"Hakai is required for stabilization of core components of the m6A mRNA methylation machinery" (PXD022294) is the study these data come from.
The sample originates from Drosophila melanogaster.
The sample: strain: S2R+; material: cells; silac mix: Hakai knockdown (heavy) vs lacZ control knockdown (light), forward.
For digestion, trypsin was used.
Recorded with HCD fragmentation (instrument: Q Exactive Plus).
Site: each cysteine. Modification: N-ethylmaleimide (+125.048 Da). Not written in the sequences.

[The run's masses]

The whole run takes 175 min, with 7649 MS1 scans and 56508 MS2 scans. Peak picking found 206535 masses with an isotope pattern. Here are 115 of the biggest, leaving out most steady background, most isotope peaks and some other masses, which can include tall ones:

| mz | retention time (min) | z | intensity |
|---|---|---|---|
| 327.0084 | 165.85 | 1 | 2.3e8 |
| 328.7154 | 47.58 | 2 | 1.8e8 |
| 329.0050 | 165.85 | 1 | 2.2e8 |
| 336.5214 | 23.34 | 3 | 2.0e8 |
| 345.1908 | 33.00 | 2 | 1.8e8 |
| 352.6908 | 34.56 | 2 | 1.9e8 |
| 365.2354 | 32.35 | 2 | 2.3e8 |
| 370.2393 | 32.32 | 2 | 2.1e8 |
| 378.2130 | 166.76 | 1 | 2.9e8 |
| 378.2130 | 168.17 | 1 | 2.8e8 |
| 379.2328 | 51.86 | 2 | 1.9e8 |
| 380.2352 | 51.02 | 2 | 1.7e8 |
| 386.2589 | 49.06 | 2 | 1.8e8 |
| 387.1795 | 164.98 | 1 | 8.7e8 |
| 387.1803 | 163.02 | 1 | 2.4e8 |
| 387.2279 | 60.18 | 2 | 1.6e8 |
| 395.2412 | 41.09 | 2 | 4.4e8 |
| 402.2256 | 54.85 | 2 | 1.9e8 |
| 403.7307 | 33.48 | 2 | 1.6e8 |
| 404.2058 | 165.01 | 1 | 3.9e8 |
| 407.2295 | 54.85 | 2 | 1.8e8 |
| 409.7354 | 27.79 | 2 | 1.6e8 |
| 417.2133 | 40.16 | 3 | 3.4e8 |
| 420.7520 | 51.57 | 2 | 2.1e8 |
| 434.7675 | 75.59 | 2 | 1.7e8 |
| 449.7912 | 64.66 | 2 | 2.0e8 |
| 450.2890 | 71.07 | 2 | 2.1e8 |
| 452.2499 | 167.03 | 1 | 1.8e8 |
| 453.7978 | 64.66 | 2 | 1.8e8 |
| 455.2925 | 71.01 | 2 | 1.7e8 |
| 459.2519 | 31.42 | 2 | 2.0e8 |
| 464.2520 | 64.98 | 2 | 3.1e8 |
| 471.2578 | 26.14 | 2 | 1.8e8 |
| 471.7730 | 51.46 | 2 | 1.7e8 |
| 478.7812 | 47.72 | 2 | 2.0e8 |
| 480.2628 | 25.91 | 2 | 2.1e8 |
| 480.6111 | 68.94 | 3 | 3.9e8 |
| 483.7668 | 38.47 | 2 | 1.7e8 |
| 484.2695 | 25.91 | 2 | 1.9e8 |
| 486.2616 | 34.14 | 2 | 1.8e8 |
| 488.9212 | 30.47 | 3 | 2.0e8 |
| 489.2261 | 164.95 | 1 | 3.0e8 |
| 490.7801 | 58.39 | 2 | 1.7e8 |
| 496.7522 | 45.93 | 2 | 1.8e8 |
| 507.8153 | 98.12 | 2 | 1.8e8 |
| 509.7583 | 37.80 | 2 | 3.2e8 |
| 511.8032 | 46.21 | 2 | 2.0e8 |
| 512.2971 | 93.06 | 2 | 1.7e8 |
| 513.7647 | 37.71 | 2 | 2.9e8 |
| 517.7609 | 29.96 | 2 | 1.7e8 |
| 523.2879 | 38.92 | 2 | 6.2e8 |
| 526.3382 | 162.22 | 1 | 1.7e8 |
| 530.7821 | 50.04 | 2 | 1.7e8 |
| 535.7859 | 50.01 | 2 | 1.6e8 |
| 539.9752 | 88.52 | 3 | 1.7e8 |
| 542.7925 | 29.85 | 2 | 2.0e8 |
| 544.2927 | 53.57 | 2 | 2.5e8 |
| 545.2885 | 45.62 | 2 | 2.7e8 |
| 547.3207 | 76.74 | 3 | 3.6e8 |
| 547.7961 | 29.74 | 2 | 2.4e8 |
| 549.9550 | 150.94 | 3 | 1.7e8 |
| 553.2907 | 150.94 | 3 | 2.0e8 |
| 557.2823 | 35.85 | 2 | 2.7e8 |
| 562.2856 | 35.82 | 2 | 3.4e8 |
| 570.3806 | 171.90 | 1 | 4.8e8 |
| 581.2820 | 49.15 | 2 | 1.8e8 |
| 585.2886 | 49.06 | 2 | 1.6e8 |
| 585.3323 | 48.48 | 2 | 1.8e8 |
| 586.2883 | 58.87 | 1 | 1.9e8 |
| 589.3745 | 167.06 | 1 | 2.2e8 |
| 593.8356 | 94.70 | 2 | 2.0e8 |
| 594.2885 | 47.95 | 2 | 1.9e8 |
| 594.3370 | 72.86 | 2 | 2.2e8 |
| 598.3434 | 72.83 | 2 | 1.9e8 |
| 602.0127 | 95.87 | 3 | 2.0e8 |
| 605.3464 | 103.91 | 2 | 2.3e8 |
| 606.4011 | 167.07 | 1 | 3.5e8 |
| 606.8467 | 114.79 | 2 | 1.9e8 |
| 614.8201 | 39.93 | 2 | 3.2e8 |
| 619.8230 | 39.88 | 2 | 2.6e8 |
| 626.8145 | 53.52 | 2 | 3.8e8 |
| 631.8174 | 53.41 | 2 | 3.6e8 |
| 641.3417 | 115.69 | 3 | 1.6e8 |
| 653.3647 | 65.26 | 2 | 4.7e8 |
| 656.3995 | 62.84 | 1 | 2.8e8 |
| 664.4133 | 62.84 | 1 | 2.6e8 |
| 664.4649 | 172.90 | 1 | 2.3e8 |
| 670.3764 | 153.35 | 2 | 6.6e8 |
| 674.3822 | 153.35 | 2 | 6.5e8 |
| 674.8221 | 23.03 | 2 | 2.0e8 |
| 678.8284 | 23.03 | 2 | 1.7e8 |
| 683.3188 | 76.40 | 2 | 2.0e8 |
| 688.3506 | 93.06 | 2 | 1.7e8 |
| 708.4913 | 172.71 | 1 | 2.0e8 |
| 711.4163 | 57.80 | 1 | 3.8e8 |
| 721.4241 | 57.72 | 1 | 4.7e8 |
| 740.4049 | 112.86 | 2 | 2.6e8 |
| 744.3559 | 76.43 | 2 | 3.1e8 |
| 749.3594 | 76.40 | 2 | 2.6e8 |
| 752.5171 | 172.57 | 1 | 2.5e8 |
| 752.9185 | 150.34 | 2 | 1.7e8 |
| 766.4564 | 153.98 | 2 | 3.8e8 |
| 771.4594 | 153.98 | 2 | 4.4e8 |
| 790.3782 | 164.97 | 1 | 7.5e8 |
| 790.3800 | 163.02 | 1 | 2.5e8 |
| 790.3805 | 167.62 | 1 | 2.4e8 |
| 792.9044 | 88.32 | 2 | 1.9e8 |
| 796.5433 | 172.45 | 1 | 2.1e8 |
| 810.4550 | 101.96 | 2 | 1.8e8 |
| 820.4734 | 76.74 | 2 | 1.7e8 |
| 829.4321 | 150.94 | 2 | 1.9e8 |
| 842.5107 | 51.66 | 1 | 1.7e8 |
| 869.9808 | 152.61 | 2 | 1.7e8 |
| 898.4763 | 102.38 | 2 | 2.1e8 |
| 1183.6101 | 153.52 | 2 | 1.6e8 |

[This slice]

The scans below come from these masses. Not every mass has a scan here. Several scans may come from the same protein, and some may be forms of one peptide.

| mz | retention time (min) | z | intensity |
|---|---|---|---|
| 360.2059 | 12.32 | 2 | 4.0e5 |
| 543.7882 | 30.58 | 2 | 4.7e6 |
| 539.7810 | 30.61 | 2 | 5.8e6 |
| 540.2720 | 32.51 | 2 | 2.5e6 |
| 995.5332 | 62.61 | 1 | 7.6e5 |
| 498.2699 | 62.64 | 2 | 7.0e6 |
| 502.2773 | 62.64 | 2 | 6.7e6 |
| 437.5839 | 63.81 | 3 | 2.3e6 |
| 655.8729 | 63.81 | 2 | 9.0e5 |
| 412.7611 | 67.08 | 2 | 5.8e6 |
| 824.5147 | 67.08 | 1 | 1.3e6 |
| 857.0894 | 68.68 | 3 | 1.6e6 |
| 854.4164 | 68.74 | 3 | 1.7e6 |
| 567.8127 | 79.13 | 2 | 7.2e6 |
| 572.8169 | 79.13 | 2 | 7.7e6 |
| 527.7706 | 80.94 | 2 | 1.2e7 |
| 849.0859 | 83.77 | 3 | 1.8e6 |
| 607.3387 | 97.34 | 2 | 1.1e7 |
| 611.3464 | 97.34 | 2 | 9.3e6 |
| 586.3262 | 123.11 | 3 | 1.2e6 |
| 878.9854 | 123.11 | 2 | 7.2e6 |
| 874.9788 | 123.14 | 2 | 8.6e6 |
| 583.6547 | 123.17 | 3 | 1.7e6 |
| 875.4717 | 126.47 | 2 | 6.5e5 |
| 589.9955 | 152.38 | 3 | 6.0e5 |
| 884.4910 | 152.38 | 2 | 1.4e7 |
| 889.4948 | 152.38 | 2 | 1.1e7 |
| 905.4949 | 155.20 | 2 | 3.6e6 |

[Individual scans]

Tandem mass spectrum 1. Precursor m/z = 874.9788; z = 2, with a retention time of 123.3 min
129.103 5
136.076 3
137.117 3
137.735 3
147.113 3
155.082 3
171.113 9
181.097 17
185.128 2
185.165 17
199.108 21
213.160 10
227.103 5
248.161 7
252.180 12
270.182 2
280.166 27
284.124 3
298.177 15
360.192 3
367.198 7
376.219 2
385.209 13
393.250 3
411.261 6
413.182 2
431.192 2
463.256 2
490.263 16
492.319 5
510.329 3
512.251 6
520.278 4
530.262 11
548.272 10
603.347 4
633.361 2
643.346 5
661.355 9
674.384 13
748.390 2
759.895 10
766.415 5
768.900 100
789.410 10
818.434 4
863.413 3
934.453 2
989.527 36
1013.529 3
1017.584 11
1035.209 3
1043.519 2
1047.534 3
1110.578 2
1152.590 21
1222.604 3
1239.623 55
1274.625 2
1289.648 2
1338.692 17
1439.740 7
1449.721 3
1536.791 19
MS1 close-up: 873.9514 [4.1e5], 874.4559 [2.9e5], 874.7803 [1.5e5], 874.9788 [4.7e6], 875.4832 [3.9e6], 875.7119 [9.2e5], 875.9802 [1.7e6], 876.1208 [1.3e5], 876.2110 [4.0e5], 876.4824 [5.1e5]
Peptide: LVPTVSYISDAINQTK (almost certain)
Peak identities: y14++ 768.90 | y11 1239.62 | y9 989.53 | internal VPT-H2O 280.17 | internal PT 199.11 | y10 1152.59 | y14 1536.79 | internal PT-H2O 181.10 | y12 1338.69 | a2 185.17 | y4 490.26 | internal VPT 298.18 | y6 674.38 | internal PTVS 385.21 | y7 789.41 | b2 213.16 | y14-H2O++ 759.90 | internal PTVSY 548.27 | internal PT-CO 171.11 | internal PTVSYI 661.36 | y13 1439.74 | y2 248.16 | b4 411.26 | y1-H2O 129.10 | b5-H2O 492.32 | y5 603.35 | y15++ 818.43 | b4-H2O 393.25 | imm(Y) 136.08 | b5 510.33 | y1 147.11 | y11-NH3 1222.60 | internal VSYI 463.26 | y3 376.22 | internal AI 185.13

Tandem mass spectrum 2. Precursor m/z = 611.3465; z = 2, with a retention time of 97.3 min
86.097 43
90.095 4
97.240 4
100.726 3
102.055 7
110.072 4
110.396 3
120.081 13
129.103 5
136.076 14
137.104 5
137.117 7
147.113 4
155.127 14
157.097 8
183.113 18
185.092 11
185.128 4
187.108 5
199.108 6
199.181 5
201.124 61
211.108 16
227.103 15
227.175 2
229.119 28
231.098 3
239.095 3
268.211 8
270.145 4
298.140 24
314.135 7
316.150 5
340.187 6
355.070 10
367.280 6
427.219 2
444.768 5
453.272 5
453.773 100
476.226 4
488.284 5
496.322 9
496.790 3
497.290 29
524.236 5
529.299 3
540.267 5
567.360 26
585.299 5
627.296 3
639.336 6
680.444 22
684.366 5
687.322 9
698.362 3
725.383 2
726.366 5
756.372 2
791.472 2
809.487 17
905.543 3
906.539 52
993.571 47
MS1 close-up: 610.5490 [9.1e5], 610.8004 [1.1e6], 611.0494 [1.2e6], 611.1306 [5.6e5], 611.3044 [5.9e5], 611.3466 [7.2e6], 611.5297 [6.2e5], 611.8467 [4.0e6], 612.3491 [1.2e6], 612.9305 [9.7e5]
Peptide: EVSPELAEVLK[Label:13C(6)15N(2)] (almost certain)
Peak identities: y8++ 453.77 | a2 201.12 | y8 906.54 | y9 993.57 | imm(L/I) 86.10 | y9++ 497.29 | b2 229.12 | y5 567.36 | b3-H2O 298.14 | y6 680.44 | y7 809.49 | b2-H2O 211.11 | internal PE 227.10 | y1 155.13 | internal SP 185.09 | y4 496.32 | internal SP-CO 157.10 | y2 268.21 | y1-H2O 137.12 | internal SPE 314.14 | a1 102.06 | internal PE-CO 199.11 | internal PEL 340.19 | y3 367.28 | internal PELAEV 639.34 | b5-H2O 524.24 | b7 726.37 | y8-H2O++ 444.77 | internal VS 187.11 | b3 316.15 | internal PELAE 540.27 | y9-H2O++ 488.28 | internal LA 185.13 | y7-H2O 791.47 | internal SPEL 427.22

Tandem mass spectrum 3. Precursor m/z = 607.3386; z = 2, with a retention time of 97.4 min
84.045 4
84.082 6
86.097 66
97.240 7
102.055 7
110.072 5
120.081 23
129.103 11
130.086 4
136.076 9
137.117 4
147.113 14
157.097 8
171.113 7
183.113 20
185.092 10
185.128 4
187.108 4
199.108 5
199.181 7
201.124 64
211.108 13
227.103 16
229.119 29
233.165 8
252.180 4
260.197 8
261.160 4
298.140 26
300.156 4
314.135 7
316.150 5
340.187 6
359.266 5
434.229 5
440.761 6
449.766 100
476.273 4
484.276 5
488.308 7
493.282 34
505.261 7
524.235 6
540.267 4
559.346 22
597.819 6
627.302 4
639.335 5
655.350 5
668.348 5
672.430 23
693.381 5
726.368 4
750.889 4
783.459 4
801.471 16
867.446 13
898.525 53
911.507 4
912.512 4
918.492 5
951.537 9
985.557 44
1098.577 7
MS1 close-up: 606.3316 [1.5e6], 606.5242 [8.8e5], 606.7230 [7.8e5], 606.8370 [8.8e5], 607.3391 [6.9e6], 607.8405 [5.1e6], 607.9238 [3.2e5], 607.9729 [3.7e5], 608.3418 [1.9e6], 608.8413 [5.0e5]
Against scan 2, this peptide measures about 8.02 Da lighter. Recurring here: scan 2's b2, b3 and b7. Moved by the same mass: scan 2's y1 to 147.11, y2 to 260.20, y3 to 359.27, y4 to 488.31, y5 to 559.35.
Peptide: EVSPELAEVLK (almost certain)
Peak identities: y8++ 449.77 | imm(L/I) 86.10 | a2 201.12 | y8 898.53 | y9 985.56 | y9++ 493.28 | b2 229.12 | b3-H2O 298.14 | y6 672.43 | y5 559.35 | y7 801.47 | internal PE 227.10 | y1 147.11 | b2-H2O 211.11 | y1-H2O 129.10 | internal SP 185.09 | internal SP-CO 157.10 | y2 260.20 | y4 488.31 | a1 102.06 | internal SPE 314.14 | imm(K-NH3) 84.08 | b5-H2O 524.24 | internal PEL 340.19 | y8-H2O++ 440.76 | y9-H2O++ 484.28 | y3 359.27 | b3 316.15 | internal PELAEV 639.34 | internal PE-CO 199.11 | b7 726.37 | internal LA 185.13 | y1-NH3 130.09 | internal AEV 300.16 | internal VS 187.11 | internal PELAE 540.27 | y7-H2O 783.46 | imm(E-H2O) 84.05

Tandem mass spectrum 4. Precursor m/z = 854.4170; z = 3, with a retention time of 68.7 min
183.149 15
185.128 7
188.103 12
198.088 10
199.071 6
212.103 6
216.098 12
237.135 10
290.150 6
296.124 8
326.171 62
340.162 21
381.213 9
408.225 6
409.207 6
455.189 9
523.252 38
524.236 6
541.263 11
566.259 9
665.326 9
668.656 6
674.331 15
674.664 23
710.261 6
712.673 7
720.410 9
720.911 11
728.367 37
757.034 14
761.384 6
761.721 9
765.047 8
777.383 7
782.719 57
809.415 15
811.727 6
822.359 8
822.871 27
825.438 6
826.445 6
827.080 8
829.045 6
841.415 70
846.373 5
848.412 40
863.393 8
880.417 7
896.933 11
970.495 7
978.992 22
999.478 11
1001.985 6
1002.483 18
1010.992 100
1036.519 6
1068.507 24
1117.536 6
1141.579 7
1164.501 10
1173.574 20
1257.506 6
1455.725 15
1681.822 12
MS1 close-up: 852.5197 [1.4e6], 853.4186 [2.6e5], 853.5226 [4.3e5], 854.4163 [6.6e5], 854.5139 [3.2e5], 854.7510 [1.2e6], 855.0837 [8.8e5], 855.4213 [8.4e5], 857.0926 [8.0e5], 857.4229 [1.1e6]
Peptide: QSPIDPNQPEPQIM[Oxidation]DHTTQQLK (highly likely)
Peak identities: y17++ 1010.99 | y14++ 841.42 | internal PID 326.17 | y20+++ 782.72 | precursor-H2O+++ 848.41 | b5-H2O 523.25 | y12++ 728.37 | y18++ 1068.51 | y17-CH4SO++ 978.99 | internal PNQ 340.16 | y20++ 1173.57 | y17-NH3++ 1002.48 | y12 1455.73 | y14-CH4SO++ 809.42 | b2 216.10 | y14 1681.82 | a2 188.10 | y15-NH3++ 896.93 | b5 541.26 | b2-H2O 198.09 | internal PIDPNQ 665.33 | internal PNQPE 566.26 | internal DPNQ 455.19 | b8-NH3 863.39 | b3-NH3 296.12 | b8 880.42 | y8 970.50 | y20-CH4SO++ 1141.58 | internal PN 212.10 | b4-H2O 408.23 | y17-H2O++ 1001.99 | b2-NH3 199.07 | b5-NH3 524.24 | y9 1117.54 | y21+++ 811.73 | b4-NH3 409.21

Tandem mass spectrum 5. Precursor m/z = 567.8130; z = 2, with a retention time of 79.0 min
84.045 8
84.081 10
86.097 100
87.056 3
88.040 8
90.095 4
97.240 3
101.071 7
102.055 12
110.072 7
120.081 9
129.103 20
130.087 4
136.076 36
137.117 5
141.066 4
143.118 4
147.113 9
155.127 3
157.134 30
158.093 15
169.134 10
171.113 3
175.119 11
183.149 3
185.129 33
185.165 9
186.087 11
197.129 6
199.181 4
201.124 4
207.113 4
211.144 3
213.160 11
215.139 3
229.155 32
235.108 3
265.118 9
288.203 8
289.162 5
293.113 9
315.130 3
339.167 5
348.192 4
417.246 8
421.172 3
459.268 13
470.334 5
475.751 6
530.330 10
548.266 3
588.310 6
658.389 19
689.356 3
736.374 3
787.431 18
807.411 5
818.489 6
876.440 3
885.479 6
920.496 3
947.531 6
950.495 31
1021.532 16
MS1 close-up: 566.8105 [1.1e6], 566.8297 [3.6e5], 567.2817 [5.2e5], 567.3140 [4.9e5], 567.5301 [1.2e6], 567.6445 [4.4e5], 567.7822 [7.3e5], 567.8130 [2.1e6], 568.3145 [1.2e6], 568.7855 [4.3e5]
Peptide: IAYEQIELR (almost certain)
Peak identities: imm(L/I) 86.10 | imm(Y) 136.08 | b2 185.13 | y7 950.50 | a2 157.13 | y5 658.39 | y6 787.43 | y8 1021.53 | y1-NH3 158.09 | imm(E) 102.06 | y1 175.12 | y4 530.33 | internal YE-CO 265.12 | internal YE 293.11 | imm(E-H2O) 84.05 | y2 288.20 | y3 417.25 | imm(Q) 101.07 | y7++ 475.75 | internal AY-CO 207.11 | b3 348.19 | internal YEQ 421.17 | internal AY 235.11

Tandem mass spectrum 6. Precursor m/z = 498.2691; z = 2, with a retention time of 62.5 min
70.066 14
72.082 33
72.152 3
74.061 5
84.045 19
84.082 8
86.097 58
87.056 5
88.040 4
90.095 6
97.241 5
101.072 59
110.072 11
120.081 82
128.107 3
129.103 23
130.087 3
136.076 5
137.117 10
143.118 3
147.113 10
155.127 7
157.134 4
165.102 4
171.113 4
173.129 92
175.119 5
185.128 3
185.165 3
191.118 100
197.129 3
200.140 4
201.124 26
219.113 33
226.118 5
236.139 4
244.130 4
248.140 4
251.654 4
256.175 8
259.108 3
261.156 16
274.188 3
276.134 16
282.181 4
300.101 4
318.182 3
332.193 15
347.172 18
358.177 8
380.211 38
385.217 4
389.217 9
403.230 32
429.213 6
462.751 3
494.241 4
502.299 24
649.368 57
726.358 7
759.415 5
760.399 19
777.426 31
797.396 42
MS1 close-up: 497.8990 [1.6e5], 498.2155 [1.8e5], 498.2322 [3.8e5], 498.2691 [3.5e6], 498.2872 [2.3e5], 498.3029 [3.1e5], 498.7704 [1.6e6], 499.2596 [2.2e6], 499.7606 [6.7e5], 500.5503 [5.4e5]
Peptide: AFQFVAANK (almost certain)
Peak identities: a2 191.12 | imm(F) 120.08 | imm(Q) 101.07 | y6 649.37 | b2 219.11 | imm(V) 72.08 | y4 403.23 | y7 777.43 | y5 502.30 | y1-H2O 129.10 | imm(Q-NH3) 84.05 | y7-NH3 760.40 | b3 347.17 | y2 261.16 | internal FQ 276.13 | y3 332.19 | y1 147.11 | y7++ 389.22 | imm(K-NH3) 84.08 | imm(N) 87.06 | b4 494.24 | internal VA 171.11 | y5++ 251.65 | y4-H2O 385.22 | y2-NH3 244.13 | internal FQ-CO 248.14 | internal FVA 318.18 | y8++ 462.75 | internal VA-CO 143.12 | y1-NH3 130.09

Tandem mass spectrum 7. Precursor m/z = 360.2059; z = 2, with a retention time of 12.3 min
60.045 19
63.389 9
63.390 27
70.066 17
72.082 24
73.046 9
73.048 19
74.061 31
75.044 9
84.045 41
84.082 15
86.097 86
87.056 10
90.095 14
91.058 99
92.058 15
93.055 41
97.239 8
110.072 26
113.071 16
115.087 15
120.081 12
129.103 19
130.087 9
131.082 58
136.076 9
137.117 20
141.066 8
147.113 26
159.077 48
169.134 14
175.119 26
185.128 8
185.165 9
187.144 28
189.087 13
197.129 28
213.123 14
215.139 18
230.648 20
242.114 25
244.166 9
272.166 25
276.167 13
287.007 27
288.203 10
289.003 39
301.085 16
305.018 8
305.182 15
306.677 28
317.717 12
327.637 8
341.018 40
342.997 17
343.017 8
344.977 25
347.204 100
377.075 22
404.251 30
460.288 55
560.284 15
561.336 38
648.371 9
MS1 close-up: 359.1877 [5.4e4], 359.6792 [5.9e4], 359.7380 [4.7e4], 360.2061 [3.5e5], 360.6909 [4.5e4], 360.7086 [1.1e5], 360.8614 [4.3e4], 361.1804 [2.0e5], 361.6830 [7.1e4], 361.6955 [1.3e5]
Peptide: ASTIATR (almost certain)
Peak identities: y3 347.20 | imm(L/I) 86.10 | a2 131.08 | y4 460.29 | b2 159.08 | y5 561.34 | imm(T) 74.06 | y1 175.12 | b3-H2O 242.11 | y5-H2O++ 272.17 | y4++ 230.65 | imm(S) 60.05 | y2 276.17 | y6 648.37 | b2-H2O 141.07

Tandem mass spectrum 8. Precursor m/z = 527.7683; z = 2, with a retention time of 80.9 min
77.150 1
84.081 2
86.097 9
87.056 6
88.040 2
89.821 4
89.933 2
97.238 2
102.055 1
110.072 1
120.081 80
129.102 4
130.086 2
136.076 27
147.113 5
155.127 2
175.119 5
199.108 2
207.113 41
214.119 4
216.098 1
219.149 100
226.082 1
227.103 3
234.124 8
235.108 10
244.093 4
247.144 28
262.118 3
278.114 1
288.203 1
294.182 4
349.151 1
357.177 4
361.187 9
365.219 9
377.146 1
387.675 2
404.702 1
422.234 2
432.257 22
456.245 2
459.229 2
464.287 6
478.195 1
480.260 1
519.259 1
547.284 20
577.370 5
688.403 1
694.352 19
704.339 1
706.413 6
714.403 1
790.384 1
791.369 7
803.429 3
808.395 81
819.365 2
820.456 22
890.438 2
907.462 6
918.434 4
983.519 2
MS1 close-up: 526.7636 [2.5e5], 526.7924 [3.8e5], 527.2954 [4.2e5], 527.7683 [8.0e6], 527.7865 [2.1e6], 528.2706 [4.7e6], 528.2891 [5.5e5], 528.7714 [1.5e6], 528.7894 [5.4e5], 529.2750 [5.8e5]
Peptide: FVNFDGSLR (highly likely)
Peak identities: a2 219.15 | y7 808.40 | imm(F) 120.08 | b2 247.14 | y4 432.26 | y5 547.28 | y6 694.35 | b3 361.19 | imm(L/I) 86.10 | internal NF-CO 234.12 | y7-NH3 791.37 | imm(N) 87.06 | y8 907.46 | y1 175.12 | internal VN 214.12 | internal NF 262.12 | imm(D) 88.04 | y8-NH3 890.44 | precursor-NH3++ 519.26 | internal NFD 377.15 | y2 288.20 | y7++ 404.70 | y7-H2O 790.38
Likely also present: AYNELVAFK, 2+, precursor 527.78. Ions: y1 147.11 | b2 235.11 | y2 294.18 | b3 349.15 | y3 365.22 | y4 464.29 | b4 478.20 | y5 577.37 | y6 706.41 | y7 820.46 | y8 983.52

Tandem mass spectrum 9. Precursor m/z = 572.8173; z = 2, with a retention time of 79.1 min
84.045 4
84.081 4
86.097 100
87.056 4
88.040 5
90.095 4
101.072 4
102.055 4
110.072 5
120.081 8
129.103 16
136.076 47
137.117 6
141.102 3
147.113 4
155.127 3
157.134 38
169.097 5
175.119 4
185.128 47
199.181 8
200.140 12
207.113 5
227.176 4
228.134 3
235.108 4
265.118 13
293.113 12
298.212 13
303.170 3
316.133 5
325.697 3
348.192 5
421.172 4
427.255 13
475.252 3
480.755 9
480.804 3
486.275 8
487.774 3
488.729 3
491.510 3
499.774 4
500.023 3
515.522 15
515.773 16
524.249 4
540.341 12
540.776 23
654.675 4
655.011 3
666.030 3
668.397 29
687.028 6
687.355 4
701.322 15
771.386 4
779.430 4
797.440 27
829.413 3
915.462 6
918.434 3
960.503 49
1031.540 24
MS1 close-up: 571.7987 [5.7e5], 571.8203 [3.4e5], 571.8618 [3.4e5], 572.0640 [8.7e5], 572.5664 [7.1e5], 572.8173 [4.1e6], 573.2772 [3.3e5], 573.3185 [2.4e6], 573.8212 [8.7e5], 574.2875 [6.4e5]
Against scan 5, the neutral mass is about 10.01 Da heavier. The peaks in common include scan 5's b2 and b3. Shifted by that mass: scan 5's y2 to 298.21, y3 to 427.26, y4 to 540.34, y5 to 668.40, y6 to 797.44.
Peptide: IAYEQIELR[Label:13C(6)15N(4)] (almost certain)
Peak identities: imm(L/I) 86.10 | b8 960.50 | imm(Y) 136.08 | b2 185.13 | a2 157.13 | y5 668.40 | y6 797.44 | y8 1031.54 | y3 427.26 | y2 298.21 | internal YE-CO 265.12 | internal YE 293.11 | y4 540.34 | y7++ 480.76 | b3 348.19 | internal AY-CO 207.11 | imm(Q) 101.07 | imm(E) 102.06 | imm(E-H2O) 84.05 | internal YEQ 421.17 | y6-H2O 779.43 | internal AY 235.11 | y5-H2O++ 325.70 | b7-H2O 829.41

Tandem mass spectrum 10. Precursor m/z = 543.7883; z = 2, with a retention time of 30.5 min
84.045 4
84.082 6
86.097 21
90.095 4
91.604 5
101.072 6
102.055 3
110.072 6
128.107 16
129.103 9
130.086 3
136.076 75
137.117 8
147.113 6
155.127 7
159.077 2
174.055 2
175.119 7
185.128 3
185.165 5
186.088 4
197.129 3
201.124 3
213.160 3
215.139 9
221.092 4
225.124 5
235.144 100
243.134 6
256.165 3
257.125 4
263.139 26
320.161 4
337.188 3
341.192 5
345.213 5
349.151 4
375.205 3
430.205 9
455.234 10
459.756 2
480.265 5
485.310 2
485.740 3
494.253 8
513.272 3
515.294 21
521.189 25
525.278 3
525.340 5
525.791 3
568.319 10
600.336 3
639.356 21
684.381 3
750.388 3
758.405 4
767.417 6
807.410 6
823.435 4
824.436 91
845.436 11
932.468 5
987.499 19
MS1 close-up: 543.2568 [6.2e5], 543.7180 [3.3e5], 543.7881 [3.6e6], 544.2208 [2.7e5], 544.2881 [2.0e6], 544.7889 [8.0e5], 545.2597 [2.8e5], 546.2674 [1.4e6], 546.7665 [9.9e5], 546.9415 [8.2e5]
Peptide: VYGQALNGEK[Label:13C(6)15N(2)] (almost certain)
Peak identities: a2 235.14 | y8 824.44 | imm(Y) 136.08 | b2 263.14 | y6 639.36 | imm(L/I) 86.10 | y9 987.50 | y5 568.32 | y4 455.23 | b4-H2O 430.21 | y9++ 494.25 | y1-H2O 137.12 | y1 155.13 | y7 767.42 | y8-NH3 807.41 | imm(Q) 101.07 | y3 341.19 | b3 320.16 | internal GQ 186.09 | internal YGQ 349.15 | internal GQA 257.13 | imm(E-H2O) 84.05 | internal YG 221.09 | y7-H2O++ 375.21 | y9-NH3++ 485.74 | y7-NH3 750.39 | imm(E) 102.06 | internal AL 185.13

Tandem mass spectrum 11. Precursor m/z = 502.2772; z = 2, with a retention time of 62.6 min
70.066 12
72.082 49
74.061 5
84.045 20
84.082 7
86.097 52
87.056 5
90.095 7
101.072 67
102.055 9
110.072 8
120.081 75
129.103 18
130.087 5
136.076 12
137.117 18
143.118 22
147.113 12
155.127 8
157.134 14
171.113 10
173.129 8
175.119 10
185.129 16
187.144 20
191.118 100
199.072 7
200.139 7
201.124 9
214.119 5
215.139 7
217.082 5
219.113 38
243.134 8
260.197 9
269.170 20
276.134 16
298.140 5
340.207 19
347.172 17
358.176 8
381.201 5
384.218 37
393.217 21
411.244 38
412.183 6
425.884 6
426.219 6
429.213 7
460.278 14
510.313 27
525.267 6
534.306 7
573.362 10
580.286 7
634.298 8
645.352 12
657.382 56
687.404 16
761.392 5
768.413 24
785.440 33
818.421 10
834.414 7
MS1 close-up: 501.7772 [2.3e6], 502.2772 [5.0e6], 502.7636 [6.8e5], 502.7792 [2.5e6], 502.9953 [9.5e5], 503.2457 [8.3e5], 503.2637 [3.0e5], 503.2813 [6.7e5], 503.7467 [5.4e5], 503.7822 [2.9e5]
Relative to scan 6, this peptide measures about 8.02 Da heavier. Recurring here: that scan's b2 and b3. Moved by the same mass: scan 6's y1 to 155.13, y2 to 269.17, y3 to 340.21, y4 to 411.24, y5 to 510.31.
Peptide: AFQFVAANK[Label:13C(6)15N(2)] (almost certain)
Peak identities: a2 191.12 | imm(F) 120.08 | imm(Q) 101.07 | y6 657.38 | imm(V) 72.08 | y4 411.24 | b2 219.11 | y7 785.44 | y5 510.31 | y7-NH3 768.41 | internal VA-CO 143.12 | y2 269.17 | imm(Q-NH3) 84.05 | y3 340.21 | y1-H2O 137.12 | b3 347.17 | internal FQ 276.13 | internal VA 171.11 | y1 155.13 | imm(N) 87.06

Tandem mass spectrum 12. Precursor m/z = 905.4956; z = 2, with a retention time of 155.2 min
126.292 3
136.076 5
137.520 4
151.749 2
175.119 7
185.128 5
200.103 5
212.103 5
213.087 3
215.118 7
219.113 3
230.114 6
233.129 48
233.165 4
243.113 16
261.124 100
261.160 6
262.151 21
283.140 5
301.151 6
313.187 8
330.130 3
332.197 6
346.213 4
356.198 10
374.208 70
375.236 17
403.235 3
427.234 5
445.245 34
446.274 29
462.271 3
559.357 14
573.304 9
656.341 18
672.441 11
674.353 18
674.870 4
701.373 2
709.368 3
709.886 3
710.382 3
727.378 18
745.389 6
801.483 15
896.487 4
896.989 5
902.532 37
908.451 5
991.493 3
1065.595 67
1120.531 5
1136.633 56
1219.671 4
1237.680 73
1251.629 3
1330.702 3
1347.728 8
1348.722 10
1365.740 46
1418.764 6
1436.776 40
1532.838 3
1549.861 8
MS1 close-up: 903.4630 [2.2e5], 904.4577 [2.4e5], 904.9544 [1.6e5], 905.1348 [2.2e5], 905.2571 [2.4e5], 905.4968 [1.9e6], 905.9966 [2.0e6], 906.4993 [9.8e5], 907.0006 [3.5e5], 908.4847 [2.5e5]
Peptide: [Acetyl]-AFLAQTAYTELLALSR (more likely than not)
Peak identities: b2 261.12 | y11 1237.68 | b3 374.21 | y9 1065.60 | y10 1136.63 | a2 233.13 | y12 1365.74 | y13 1436.78 | y8 902.53 | b4 445.25 | y4 446.27 | y2 262.15 | b7-H2O 727.38 | b6-H2O 656.34 | b6 674.35 | y3 375.24 | b2-H2O 243.11 | y7 801.48 | y5 559.36 | y6 672.44 | b3-H2O 356.20 | y12-NH3 1348.72 | b5 573.30 | y14 1549.86 | y12-H2O 1347.73 | internal LAQ 313.19 | y1 175.12 | y13-H2O 1418.76 | b7 745.39 | internal AQT 301.15 | internal FLA 332.20 | internal QT 230.11 | internal FL 261.16 | internal LA 185.13 | b4-H2O 427.23 | imm(Y) 136.08 | b8 908.45 | precursor-H2O++ isotope 896.99 | internal AQT-H2O 283.14 | internal AQ 200.10 | internal QT-H2O 212.10 | b10-H2O 1120.53 | a3 346.21 | internal FL-CO 233.17 | precursor-H2O++ 896.49 | y11-H2O 1219.67 | y13-NH3++ 710.38 | b9-H2O 991.49 | y13-H2O++ 709.89 | b11 1251.63 | y14-NH3 1532.84

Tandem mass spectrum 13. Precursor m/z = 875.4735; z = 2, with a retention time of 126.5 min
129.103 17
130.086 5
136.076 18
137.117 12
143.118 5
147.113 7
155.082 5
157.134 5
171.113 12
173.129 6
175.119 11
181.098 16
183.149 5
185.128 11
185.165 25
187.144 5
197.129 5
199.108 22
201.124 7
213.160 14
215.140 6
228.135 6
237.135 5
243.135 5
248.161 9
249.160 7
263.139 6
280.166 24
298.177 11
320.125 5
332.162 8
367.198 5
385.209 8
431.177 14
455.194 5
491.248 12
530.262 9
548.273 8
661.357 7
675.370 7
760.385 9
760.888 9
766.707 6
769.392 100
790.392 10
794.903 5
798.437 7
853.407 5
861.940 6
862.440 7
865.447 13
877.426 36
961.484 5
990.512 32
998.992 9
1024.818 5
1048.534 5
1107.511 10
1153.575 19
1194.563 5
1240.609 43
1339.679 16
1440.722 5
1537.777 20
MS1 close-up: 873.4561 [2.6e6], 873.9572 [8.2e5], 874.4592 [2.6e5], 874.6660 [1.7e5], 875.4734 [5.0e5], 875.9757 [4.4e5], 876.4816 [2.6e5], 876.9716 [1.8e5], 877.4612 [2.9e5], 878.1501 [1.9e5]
Against scan 1, this peptide measures about 0.99 Da heavier. The peaks in common include that scan's b2, y1 and y2. Shifted by that mass: scan 1's y4 to 491.25, y6 to 675.37, y7 to 790.39, y9 to 990.51, y10 to 1153.58.
Peptide: LVPTVSYISDAINQ[Deamidated]TK (more likely than not); or LVPTVSYISDAIN[Deamidated]QTK (less likely)
Peak identities for the first candidate: y14++ 769.39 | y11 1240.61 | y8 877.43 | y9 990.51 | a2 185.17 | internal VPT-H2O 280.17 | internal PT 199.11 | y14 1537.78 | y10 1153.58 | imm(Y) 136.08 | y1-H2O 129.10 | internal PT-H2O 181.10 | y12 1339.68 | b2 213.16 | internal PT-CO 171.11 | y4 491.25 | internal AI 185.13 | internal VPT 298.18 | y7 790.39 | y14-H2O++ isotope 760.89 | y2 248.16 | y14-H2O++ 760.39 | internal PTVS 385.21 | internal PTVSY 548.27 | internal PTVSYI 661.36 | y6 675.37 | internal TV 201.12 | y1 147.11 | internal IN 228.14 | internal TV-CO 173.13 | internal VP 197.13 | y13 1440.72 | internal AI-CO 157.13 | y1-NH3 130.09

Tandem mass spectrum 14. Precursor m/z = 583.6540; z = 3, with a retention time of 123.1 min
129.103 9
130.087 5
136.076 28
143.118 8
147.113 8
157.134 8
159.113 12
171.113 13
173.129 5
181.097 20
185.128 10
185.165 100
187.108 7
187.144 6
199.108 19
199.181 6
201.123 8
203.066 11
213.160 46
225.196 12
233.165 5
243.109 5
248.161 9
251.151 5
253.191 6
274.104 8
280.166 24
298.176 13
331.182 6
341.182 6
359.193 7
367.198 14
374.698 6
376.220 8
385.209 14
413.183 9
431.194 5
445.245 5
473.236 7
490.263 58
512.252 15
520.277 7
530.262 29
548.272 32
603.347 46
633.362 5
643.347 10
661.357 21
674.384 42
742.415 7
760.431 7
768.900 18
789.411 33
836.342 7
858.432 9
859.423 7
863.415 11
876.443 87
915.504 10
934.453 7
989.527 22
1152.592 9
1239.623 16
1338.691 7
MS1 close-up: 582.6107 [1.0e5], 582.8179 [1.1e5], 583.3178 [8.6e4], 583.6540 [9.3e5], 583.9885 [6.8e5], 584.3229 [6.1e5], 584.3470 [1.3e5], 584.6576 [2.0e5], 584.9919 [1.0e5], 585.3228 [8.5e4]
The same neutral mass as scan 1, in a different charge state and at about the same time. Recurring here: scan 1's y5, y6, y7, y9, y10, y11, y12 and y14++.
Peptide: LVPTVSYISDAINQTK (almost certain)
Peak identities: a2 185.17 | y8 876.44 | y4 490.26 | b2 213.16 | y5 603.35 | y6 674.38 | y7 789.41 | internal PTVSY 548.27 | imm(Y) 136.08 | internal VPT-H2O 280.17 | y9 989.53 | internal PTVSYI 661.36 | internal PT-H2O 181.10 | internal PT 199.11 | y14++ 768.90 | y11 1239.62 | internal PTVS 385.21 | internal VPT 298.18 | internal PT-CO 171.11 | internal VS-CO 159.11 | internal SD 203.07 | internal AI 185.13 | y2 248.16 | y10 1152.59 | y1-H2O 129.10 | y8-H2O 858.43 | internal TV 201.12 | y1 147.11 | internal SDA 274.10 | y3 376.22 | internal AI-CO 157.13 | internal VS 187.11 | y4-NH3 473.24 | y3-NH3 359.19 | y12 1338.69 | b7 760.43 | b7-H2O 742.42 | y8-NH3 859.42 | internal TV-CO 173.13 | internal NQ 243.11 | y1-NH3 130.09

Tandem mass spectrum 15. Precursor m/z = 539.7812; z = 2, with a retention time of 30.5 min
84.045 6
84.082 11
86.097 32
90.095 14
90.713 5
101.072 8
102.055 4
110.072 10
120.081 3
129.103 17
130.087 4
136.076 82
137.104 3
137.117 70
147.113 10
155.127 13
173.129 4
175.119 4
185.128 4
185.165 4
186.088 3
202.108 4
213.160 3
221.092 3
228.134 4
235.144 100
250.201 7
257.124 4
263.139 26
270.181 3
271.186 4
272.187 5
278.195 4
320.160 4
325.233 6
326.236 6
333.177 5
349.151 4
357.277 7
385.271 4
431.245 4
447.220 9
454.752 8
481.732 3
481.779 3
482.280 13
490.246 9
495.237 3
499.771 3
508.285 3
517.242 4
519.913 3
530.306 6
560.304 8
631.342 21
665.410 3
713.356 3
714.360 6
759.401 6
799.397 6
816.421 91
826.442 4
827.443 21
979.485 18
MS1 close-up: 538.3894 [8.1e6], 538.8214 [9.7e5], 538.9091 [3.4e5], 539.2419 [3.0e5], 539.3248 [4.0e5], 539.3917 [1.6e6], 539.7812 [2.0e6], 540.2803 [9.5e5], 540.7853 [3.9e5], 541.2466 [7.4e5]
Relative to scan 10, the neutral mass is about 8.01 Da lighter. Shared peaks include scan 10's b2 and b3. Shifted by that mass: that scan's y1 to 147.11, y3 to 333.18, y4 to 447.22, y5 to 560.30, y6 to 631.34.
Peptide: VYGQALNGEK (almost certain)
Peak identities: a2 235.14 | y8 816.42 | imm(Y) 136.08 | imm(L/I) 86.10 | b2 263.14 | y6 631.34 | y9 979.49 | y1-H2O 129.10 | imm(K-NH3) 84.08 | y1 147.11 | y9++ 490.25 | y4 447.22 | imm(Q) 101.07 | y5 560.30 | imm(E-H2O) 84.05 | y8-NH3 799.40 | y7 759.40 | y3 333.18 | y1-NH3 130.09 | b3 320.16 | imm(E) 102.06 | internal GQA 257.12 | internal AL 185.13 | internal YGQ 349.15 | internal LN 228.13 | y9-NH3++ 481.73 | internal YG 221.09 | internal GQ 186.09

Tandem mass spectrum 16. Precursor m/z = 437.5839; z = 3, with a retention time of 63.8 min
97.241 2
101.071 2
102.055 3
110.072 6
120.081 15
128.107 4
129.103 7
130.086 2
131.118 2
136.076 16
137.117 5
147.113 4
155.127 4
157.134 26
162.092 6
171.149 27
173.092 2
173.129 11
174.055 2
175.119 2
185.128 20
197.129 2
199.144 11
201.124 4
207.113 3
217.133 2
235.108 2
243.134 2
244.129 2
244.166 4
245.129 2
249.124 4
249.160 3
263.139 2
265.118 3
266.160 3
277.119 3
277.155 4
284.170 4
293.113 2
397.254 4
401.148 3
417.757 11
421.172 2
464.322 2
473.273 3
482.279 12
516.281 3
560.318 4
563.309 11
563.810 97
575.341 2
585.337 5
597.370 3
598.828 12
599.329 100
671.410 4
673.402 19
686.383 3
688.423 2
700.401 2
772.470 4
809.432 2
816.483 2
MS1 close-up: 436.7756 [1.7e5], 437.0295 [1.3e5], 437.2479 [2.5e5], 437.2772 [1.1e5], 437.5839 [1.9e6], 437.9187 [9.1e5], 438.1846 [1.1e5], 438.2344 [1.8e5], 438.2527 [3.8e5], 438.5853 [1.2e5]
Peptide: IAYEQIELR[Label:13C(6)15N(4)]R[Label:13C(6)15N(4)] (almost certain)
Peak identities: y9++ 599.33 | b9++ 563.81 | a2 157.13 | b2 185.13 | imm(Y) 136.08 | y7++ 482.28 | y6++ 417.76 | internal AY-CO 207.11 | internal YE-CO 265.12 | imm(E) 102.06 | y7-H2O++ 473.27 | internal AY 235.11 | imm(Q) 101.07 | internal YE 293.11 | y3 464.32 | internal YEQ 421.17 | internal IE 243.13

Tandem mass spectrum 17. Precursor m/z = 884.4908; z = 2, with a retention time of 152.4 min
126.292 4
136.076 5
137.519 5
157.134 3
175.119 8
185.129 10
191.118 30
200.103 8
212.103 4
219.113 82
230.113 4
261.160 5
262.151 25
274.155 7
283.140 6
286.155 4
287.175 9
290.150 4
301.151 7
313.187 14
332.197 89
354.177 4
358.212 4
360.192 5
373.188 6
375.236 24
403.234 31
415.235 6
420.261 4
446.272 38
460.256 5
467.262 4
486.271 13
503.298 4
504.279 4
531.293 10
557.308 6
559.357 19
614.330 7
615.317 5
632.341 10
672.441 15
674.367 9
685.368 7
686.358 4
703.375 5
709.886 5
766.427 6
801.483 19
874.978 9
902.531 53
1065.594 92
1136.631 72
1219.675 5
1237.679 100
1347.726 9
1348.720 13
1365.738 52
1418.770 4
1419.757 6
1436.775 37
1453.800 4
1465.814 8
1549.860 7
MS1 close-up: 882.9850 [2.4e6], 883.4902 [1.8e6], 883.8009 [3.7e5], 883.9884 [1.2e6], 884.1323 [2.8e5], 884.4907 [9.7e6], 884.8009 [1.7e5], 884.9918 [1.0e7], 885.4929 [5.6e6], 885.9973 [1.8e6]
Peptide: AFLAQTAYTELLALSR (almost certain)
Peak identities: y11 1237.68 | y9 1065.59 | b3 332.20 | b2 219.11 | y10 1136.63 | y8 902.53 | y12 1365.74 | y4 446.27 | y13 1436.78 | b4 403.23 | a2 191.12 | y2 262.15 | y3 375.24 | y5 559.36 | y7 801.48 | y6 672.44 | internal LAQ 313.19 | y12-NH3 1348.72 | b6 632.34 | internal LA 185.13 | b5 531.29 | y12-H2O++ 674.37 | y12-H2O 1347.73 | y1 175.12 | internal AQ 200.10 | b7-H2O 685.37 | b6-H2O 614.33 | internal AQT 301.15 | y14 1549.86 | y13-NH3 1419.76 | y14-H2O++ 766.43 | internal AQT-H2O 283.14 | y13-H2O++ 709.89 | internal FLAQ 460.26 | b7 703.38 | internal FL 261.16 | b6-NH3 615.32 | y11-H2O 1219.68 | imm(Y) 136.08 | internal QT 230.11 | y3-NH3 358.21 | internal QT-H2O 212.10 | a5 503.30 | b7-NH3 686.36 | y13-H2O 1418.77 | internal LA-CO 157.13

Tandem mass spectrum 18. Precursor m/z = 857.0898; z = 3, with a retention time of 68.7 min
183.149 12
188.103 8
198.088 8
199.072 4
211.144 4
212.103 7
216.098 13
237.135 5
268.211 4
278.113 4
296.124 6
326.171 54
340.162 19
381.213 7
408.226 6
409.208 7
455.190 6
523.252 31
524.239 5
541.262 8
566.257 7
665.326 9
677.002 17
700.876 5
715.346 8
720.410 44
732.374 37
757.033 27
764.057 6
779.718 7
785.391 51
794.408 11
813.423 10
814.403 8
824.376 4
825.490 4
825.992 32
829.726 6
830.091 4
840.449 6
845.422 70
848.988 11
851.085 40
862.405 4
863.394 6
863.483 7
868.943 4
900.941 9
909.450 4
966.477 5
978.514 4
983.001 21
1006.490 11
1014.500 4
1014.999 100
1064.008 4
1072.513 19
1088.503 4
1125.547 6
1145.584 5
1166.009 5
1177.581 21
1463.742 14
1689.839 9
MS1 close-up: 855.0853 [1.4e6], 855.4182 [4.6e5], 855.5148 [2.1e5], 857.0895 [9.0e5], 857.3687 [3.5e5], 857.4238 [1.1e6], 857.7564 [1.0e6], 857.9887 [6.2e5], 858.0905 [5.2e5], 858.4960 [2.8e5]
Against scan 4, the neutral mass is about 8.02 Da heavier. Shared peaks include that scan's b2 and b5. Shifted by that mass, divided by the ion's charge: scan 4's y8 to 978.51, y9 to 1125.55, y12 to 1463.74, y12++ to 732.37, y14 to 1689.84.
Peptide: QSPIDPNQPEPQIM[Oxidation]DHTTQQLK[Label:13C(6)15N(2)] (almost certain)
Peak identities: y17++ 1015.00 | y14++ 845.42 | internal PID 326.17 | y20+++ 785.39 | precursor-H2O+++ 851.09 | y12++ 732.37 | b5-H2O 523.25 | y20++ 1177.58 | y17-CH4SO++ 983.00 | internal PNQ 340.16 | y18++ 1072.51 | y12 1463.74 | b2 216.10 | internal PI-CO 183.15 | y17-NH3++ 1006.49 | y14-CH4SO++ 813.42 | y15-NH3++ 900.94 | internal PIDPNQ 665.33 | y14 1689.84 | a2 188.10 | b2-H2O 198.09 | y21+++ 814.40 | b5 541.26 | internal PNQPE 566.26 | b4-NH3 409.21 | y7 863.48 | internal PN 212.10 | b8-NH3 863.39 | internal DPNQ 455.19 | y9 1125.55 | b3-NH3 296.12 | b4-H2O 408.23 | b5-NH3 524.24 | y20-CH4SO++ 1145.58 | y16++ 966.48 | b10-H2O 1088.50 | internal PI 211.14 | y15++ 909.45 | b8-H2O 862.41 | y18-NH3++ 1064.01 | y2 268.21 | b2-NH3 199.07 | y8 978.51

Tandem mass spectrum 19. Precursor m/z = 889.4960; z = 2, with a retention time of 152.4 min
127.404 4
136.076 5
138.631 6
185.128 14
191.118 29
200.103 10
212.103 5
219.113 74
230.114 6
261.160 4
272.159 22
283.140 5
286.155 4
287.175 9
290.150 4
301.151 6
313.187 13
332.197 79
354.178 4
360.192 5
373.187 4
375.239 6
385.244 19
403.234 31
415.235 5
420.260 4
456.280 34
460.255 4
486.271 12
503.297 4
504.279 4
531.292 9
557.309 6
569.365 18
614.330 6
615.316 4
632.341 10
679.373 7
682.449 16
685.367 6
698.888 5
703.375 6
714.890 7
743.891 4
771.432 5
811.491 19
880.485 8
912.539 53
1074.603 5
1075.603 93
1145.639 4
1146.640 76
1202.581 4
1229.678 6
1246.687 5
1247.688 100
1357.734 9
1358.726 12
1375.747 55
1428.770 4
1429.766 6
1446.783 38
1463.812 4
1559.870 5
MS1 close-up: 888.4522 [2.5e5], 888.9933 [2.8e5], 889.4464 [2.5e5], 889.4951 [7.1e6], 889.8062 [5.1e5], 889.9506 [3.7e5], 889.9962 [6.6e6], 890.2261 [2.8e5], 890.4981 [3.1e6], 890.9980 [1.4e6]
Compared with scan 17, this peptide measures about 10.01 Da heavier. Shared peaks include scan 17's b2, b3, b4, b5, b6 and b7. Shifted by that mass: scan 17's y1 to 185.13, y2 to 272.16, y3 to 385.24, y4 to 456.28, y5 to 569.37.
Peptide: AFLAQTAYTELLALSR[Label:13C(6)15N(4)] (almost certain)
Peak identities: y11 1247.69 | y9 1075.60 | b3 332.20 | y10 1146.64 | b2 219.11 | y12 1375.75 | y8 912.54 | y13 1446.78 | y4 456.28 | b4 403.23 | a2 191.12 | y2 272.16 | y3 385.24 | y7 811.49 | y5 569.37 | y6 682.45 | y1 185.13 | internal LAQ 313.19 | y12-NH3 1358.73 | internal AQ 200.10 | b6 632.34 | b5 531.29 | y12-H2O 1357.73 | precursor-H2O++ 880.49 | y12-H2O++ 679.37 | y13-H2O++ 714.89 | b7 703.38 | b6-H2O 614.33 | y13-NH3 1429.77 | a4 375.24 | internal QT 230.11 | y11-H2O 1229.68 | internal AQT 301.15 | b7-H2O 685.37 | internal AQT-H2O 283.14 | y14 1559.87 | imm(Y) 136.08 | internal QT-H2O 212.10 | y14-H2O++ 771.43 | y13-H2O 1428.77 | internal FL 261.16 | a5 503.30 | b6-NH3 615.32 | internal FLAQ 460.26

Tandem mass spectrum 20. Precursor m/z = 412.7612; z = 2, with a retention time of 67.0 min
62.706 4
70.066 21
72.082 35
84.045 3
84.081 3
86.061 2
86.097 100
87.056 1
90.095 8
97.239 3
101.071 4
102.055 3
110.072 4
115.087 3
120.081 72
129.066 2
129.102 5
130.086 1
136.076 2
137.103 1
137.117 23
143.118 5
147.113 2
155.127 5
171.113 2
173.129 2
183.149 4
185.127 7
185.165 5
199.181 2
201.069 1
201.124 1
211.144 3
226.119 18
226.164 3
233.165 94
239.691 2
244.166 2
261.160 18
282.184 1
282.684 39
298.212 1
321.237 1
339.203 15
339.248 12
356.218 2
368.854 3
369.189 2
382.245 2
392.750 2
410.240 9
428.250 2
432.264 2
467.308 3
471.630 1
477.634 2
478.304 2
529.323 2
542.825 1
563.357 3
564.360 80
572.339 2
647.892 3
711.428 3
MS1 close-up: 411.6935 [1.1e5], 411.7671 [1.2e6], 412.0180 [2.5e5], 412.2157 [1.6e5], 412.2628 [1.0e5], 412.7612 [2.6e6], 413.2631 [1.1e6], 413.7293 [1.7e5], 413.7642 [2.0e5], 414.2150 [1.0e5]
Peptide: LFPQIAK[Label:13C(6)15N(2)] (almost certain)
Peak identities: imm(L/I) 86.10 | a2 233.17 | y5 564.36 | imm(F) 120.08 | y5++ 282.68 | y1-H2O 137.12 | imm(P) 70.07 | internal PQ 226.12 | b2 261.16 | internal PQI 339.20 | y3 339.25 | internal PQIA 410.24 | internal IA 185.13 | y1 155.13 | imm(Q) 101.07 | y4 467.31 | imm(Q-NH3) 84.05 | y6 711.43 | y2 226.16 | y6++ 356.22 | y3-H2O 321.24

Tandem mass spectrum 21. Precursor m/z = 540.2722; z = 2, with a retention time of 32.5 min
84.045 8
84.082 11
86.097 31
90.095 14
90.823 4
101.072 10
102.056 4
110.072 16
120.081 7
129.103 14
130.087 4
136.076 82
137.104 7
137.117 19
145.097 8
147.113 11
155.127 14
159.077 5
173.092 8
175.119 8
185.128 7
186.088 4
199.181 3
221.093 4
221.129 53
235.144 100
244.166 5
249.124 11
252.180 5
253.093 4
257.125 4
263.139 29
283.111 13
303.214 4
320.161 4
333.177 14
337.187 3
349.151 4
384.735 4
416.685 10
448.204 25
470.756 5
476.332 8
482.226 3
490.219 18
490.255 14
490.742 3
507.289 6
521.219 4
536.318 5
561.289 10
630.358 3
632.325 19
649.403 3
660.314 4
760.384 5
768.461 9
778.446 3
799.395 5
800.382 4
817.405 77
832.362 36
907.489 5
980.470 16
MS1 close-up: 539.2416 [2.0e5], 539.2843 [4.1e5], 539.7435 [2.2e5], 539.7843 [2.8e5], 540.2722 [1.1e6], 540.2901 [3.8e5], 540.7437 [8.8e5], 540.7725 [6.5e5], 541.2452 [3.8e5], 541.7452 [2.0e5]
Relative to scan 15, this peptide measures about 0.98 Da heavier. Recurring here: that scan's b2, b3, y1 and y3. Moved by the same mass: that scan's y4 to 448.20, y5 to 561.29, y6 to 632.33, y7 to 760.38, y8 to 817.41.
Peptide: VYGQALN[Deamidated]GEK (almost certain)
Peak identities: a2 235.14 | imm(Y) 136.08 | y8 817.41 | imm(L/I) 86.10 | b2 263.14 | y4 448.20 | y6 632.33 | y9 980.47 | y3 333.18 | y1-H2O 129.10 | imm(K-NH3) 84.08 | y1 147.11 | y5 561.29 | imm(Q) 101.07 | imm(E-H2O) 84.05 | internal AL 185.13 | y7 760.38 | y8-H2O 799.40 | imm(E) 102.06 | b3 320.16 | y1-NH3 130.09 | internal GQ 186.09 | y8-NH3 800.38 | internal YGQ 349.15 | internal GQA 257.13 | internal YG 221.09 | y9-NH3++ 482.23 | y9++ 490.74

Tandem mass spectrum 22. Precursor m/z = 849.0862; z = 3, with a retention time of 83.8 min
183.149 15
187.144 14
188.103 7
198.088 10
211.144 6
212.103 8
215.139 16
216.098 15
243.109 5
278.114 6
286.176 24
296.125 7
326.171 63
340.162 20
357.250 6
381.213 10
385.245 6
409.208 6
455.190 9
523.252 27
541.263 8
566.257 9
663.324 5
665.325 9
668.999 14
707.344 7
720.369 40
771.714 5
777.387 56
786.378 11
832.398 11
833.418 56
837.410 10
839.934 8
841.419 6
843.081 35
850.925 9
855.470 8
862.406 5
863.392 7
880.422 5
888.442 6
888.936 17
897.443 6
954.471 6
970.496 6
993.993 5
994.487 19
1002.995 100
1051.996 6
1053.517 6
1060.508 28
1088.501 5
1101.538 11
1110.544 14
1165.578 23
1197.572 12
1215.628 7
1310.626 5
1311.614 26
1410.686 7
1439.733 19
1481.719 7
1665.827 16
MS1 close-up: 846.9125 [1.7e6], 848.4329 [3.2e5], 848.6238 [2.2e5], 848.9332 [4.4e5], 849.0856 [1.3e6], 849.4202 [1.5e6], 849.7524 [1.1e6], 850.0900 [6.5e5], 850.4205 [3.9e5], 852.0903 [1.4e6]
Against scan 4, the neutral mass is about 15.99 Da lighter. Shared peaks include that scan's b2, b5, b8 and y8. Shifted by that mass, divided by the ion's charge: that scan's y9 to 1101.54, y12 to 1439.73, y12++ to 720.37, y14 to 1665.83, y14++ to 833.42.
Peptide: QSPIDPNQPEPQIMDHTTQQLK (highly likely)
Peak identities: y17++ 1003.00 | internal PID 326.17 | y14++ 833.42 | y20+++ 777.39 | y12++ 720.37 | precursor-H2O+++ 843.08 | y18++ 1060.51 | b5-H2O 523.25 | y20++ 1165.58 | internal PNQ 340.16 | y17-NH3++ 994.49 | y12 1439.73 | y15-NH3++ 888.94 | y14 1665.83 | internal PI-CO 183.15 | b2 216.10 | y9 1101.54 | b2-H2O 198.09 | internal PIDPNQ 665.33 | internal DPNQ 455.19 | internal PNQPE 566.26 | y7 855.47 | internal PN 212.10 | b5 541.26 | b8-NH3 863.39 | a2 188.10 | b3-NH3 296.13 | internal PI 211.14 | b4-NH3 409.21 | y16++ 954.47 | y8 970.50 | y18-NH3++ 1052.00 | y15++ 897.44 | y15-H2O++ 888.44 | y11-NH3++ 663.32 | b10-H2O 1088.50 | internal NQ 243.11 | b8 880.42 | y17-H2O++ 993.99 | b8-H2O 862.41

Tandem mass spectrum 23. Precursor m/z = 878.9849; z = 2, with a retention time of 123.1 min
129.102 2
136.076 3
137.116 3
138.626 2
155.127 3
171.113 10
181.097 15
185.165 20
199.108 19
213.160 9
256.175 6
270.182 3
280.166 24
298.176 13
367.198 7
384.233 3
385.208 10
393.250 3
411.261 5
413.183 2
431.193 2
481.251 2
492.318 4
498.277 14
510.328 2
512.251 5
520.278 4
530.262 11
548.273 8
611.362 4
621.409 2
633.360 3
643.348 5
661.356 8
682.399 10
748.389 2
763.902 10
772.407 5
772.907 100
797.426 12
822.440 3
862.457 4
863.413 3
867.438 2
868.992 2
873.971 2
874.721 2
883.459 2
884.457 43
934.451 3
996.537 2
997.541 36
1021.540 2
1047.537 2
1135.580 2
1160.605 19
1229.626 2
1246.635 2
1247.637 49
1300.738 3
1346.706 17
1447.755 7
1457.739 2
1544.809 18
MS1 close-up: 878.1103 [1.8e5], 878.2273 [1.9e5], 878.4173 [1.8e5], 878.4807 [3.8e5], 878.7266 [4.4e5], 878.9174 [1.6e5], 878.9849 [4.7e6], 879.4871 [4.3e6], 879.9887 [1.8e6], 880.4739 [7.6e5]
Compared with scan 1, the neutral mass is about 8.01 Da heavier. Recurring here: scan 1's b2, b4 and b5. Shifted by that mass: scan 1's y1 to 155.13, y2 to 256.18, y3 to 384.23, y4 to 498.28, y5 to 611.36.
Peptide: LVPTVSYISDAINQTK[Label:13C(6)15N(2)] (almost certain)
Peak identities: y14++ 772.91 | y11 1247.64 | y8 884.46 | y9 997.54 | internal VPT-H2O 280.17 | a2 185.17 | internal PT 199.11 | y10 1160.61 | y14 1544.81 | y12 1346.71 | internal PT-H2O 181.10 | y4 498.28 | internal VPT 298.18 | y7 797.43 | y6 682.40 | internal PTVS 385.21 | y14-H2O++ 763.90 | internal PT-CO 171.11 | b2 213.16 | internal PTVSY 548.27 | internal PTVSYI 661.36 | y13 1447.76 | y2 256.18 | b4 411.26 | b5-H2O 492.32 | y5 611.36 | b4-H2O 393.25 | y1 155.13 | y3 384.23 | imm(Y) 136.08 | y15++ 822.44 | y1-H2O 137.12 | y8-NH3 867.44 | b5 510.33 | y11-H2O 1229.63 | y4-NH3 481.25

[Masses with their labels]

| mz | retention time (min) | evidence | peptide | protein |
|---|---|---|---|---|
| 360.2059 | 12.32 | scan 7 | ASTIATR | Acox1 |
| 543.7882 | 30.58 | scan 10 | VYGQALNGEK[Label:13C(6)15N(2)] | Acox1 |
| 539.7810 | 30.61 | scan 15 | VYGQALNGEK | Acox1 |
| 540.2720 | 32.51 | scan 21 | VYGQALN[Deamidated]GEK | Acox1 |
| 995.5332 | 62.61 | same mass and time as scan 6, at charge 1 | AFQFVAANK | Acox1 |
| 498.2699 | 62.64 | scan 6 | AFQFVAANK | Acox1 |
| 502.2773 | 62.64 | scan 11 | AFQFVAANK[Label:13C(6)15N(2)] | Acox1 |
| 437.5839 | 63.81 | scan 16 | IAYEQIELR[Label:13C(6)15N(4)]R[Label:13C(6)15N(4)] | Acox1 |
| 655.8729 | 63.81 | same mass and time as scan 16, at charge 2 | IAYEQIELR[Label:13C(6)15N(4)]R[Label:13C(6)15N(4)] | Acox1 |
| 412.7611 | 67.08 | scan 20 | LFPQIAK[Label:13C(6)15N(2)] | Acox1 |
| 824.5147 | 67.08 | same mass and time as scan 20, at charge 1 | LFPQIAK[Label:13C(6)15N(2)] | Acox1 |
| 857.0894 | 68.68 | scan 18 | QSPIDPNQPEPQIM[Oxidation]DHTTQQLK[Label:13C(6)15N(2)] | Acox1 |
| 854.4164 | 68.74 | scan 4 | QSPIDPNQPEPQIM[Oxidation]DHTTQQLK | Acox1 |
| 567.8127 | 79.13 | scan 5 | IAYEQIELR | Acox1 |
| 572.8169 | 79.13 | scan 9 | IAYEQIELR[Label:13C(6)15N(4)] | Acox1 |
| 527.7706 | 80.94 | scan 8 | FVNFDGSLR | Acox1 |
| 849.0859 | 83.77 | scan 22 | QSPIDPNQPEPQIMDHTTQQLK | Acox1 |
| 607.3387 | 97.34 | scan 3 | EVSPELAEVLK | Acox1 |
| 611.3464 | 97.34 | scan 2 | EVSPELAEVLK[Label:13C(6)15N(2)] | Acox1 |
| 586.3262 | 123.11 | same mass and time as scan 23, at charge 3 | LVPTVSYISDAINQTK[Label:13C(6)15N(2)] | Acox1 |
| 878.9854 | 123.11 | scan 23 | LVPTVSYISDAINQTK[Label:13C(6)15N(2)] | Acox1 |
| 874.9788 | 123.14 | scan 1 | LVPTVSYISDAINQTK | Acox1 |
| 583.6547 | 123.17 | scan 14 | LVPTVSYISDAINQTK | Acox1 |
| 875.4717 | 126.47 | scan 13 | LVPTVSYISDAINQ[Deamidated]TK (site uncertain) | Acox1 |
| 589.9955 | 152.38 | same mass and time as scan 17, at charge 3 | AFLAQTAYTELLALSR | Acox1 |
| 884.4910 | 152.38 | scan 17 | AFLAQTAYTELLALSR | Acox1 |
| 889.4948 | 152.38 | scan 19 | AFLAQTAYTELLALSR[Label:13C(6)15N(4)] | Acox1 |
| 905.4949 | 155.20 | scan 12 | [Acetyl]-AFLAQTAYTELLALSR (uncertain) | Acox1, if the peptide is right |

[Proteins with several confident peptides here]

- Scans 1, 2, 3, 4, 5, 6, 7, 8, 9, 10, 11, 13, 14, 15, 16, 17, 18, 19, 20, 21, 22 and 23: 11 peptides of Acyl-coenzyme A oxidase 1 (Acox1, Q7KML2). These scans cover residues 309-315, 322-350, 451-485, 490-498, 501-510 and 537-563 of its 669 residues. Scan 12 may belong here too.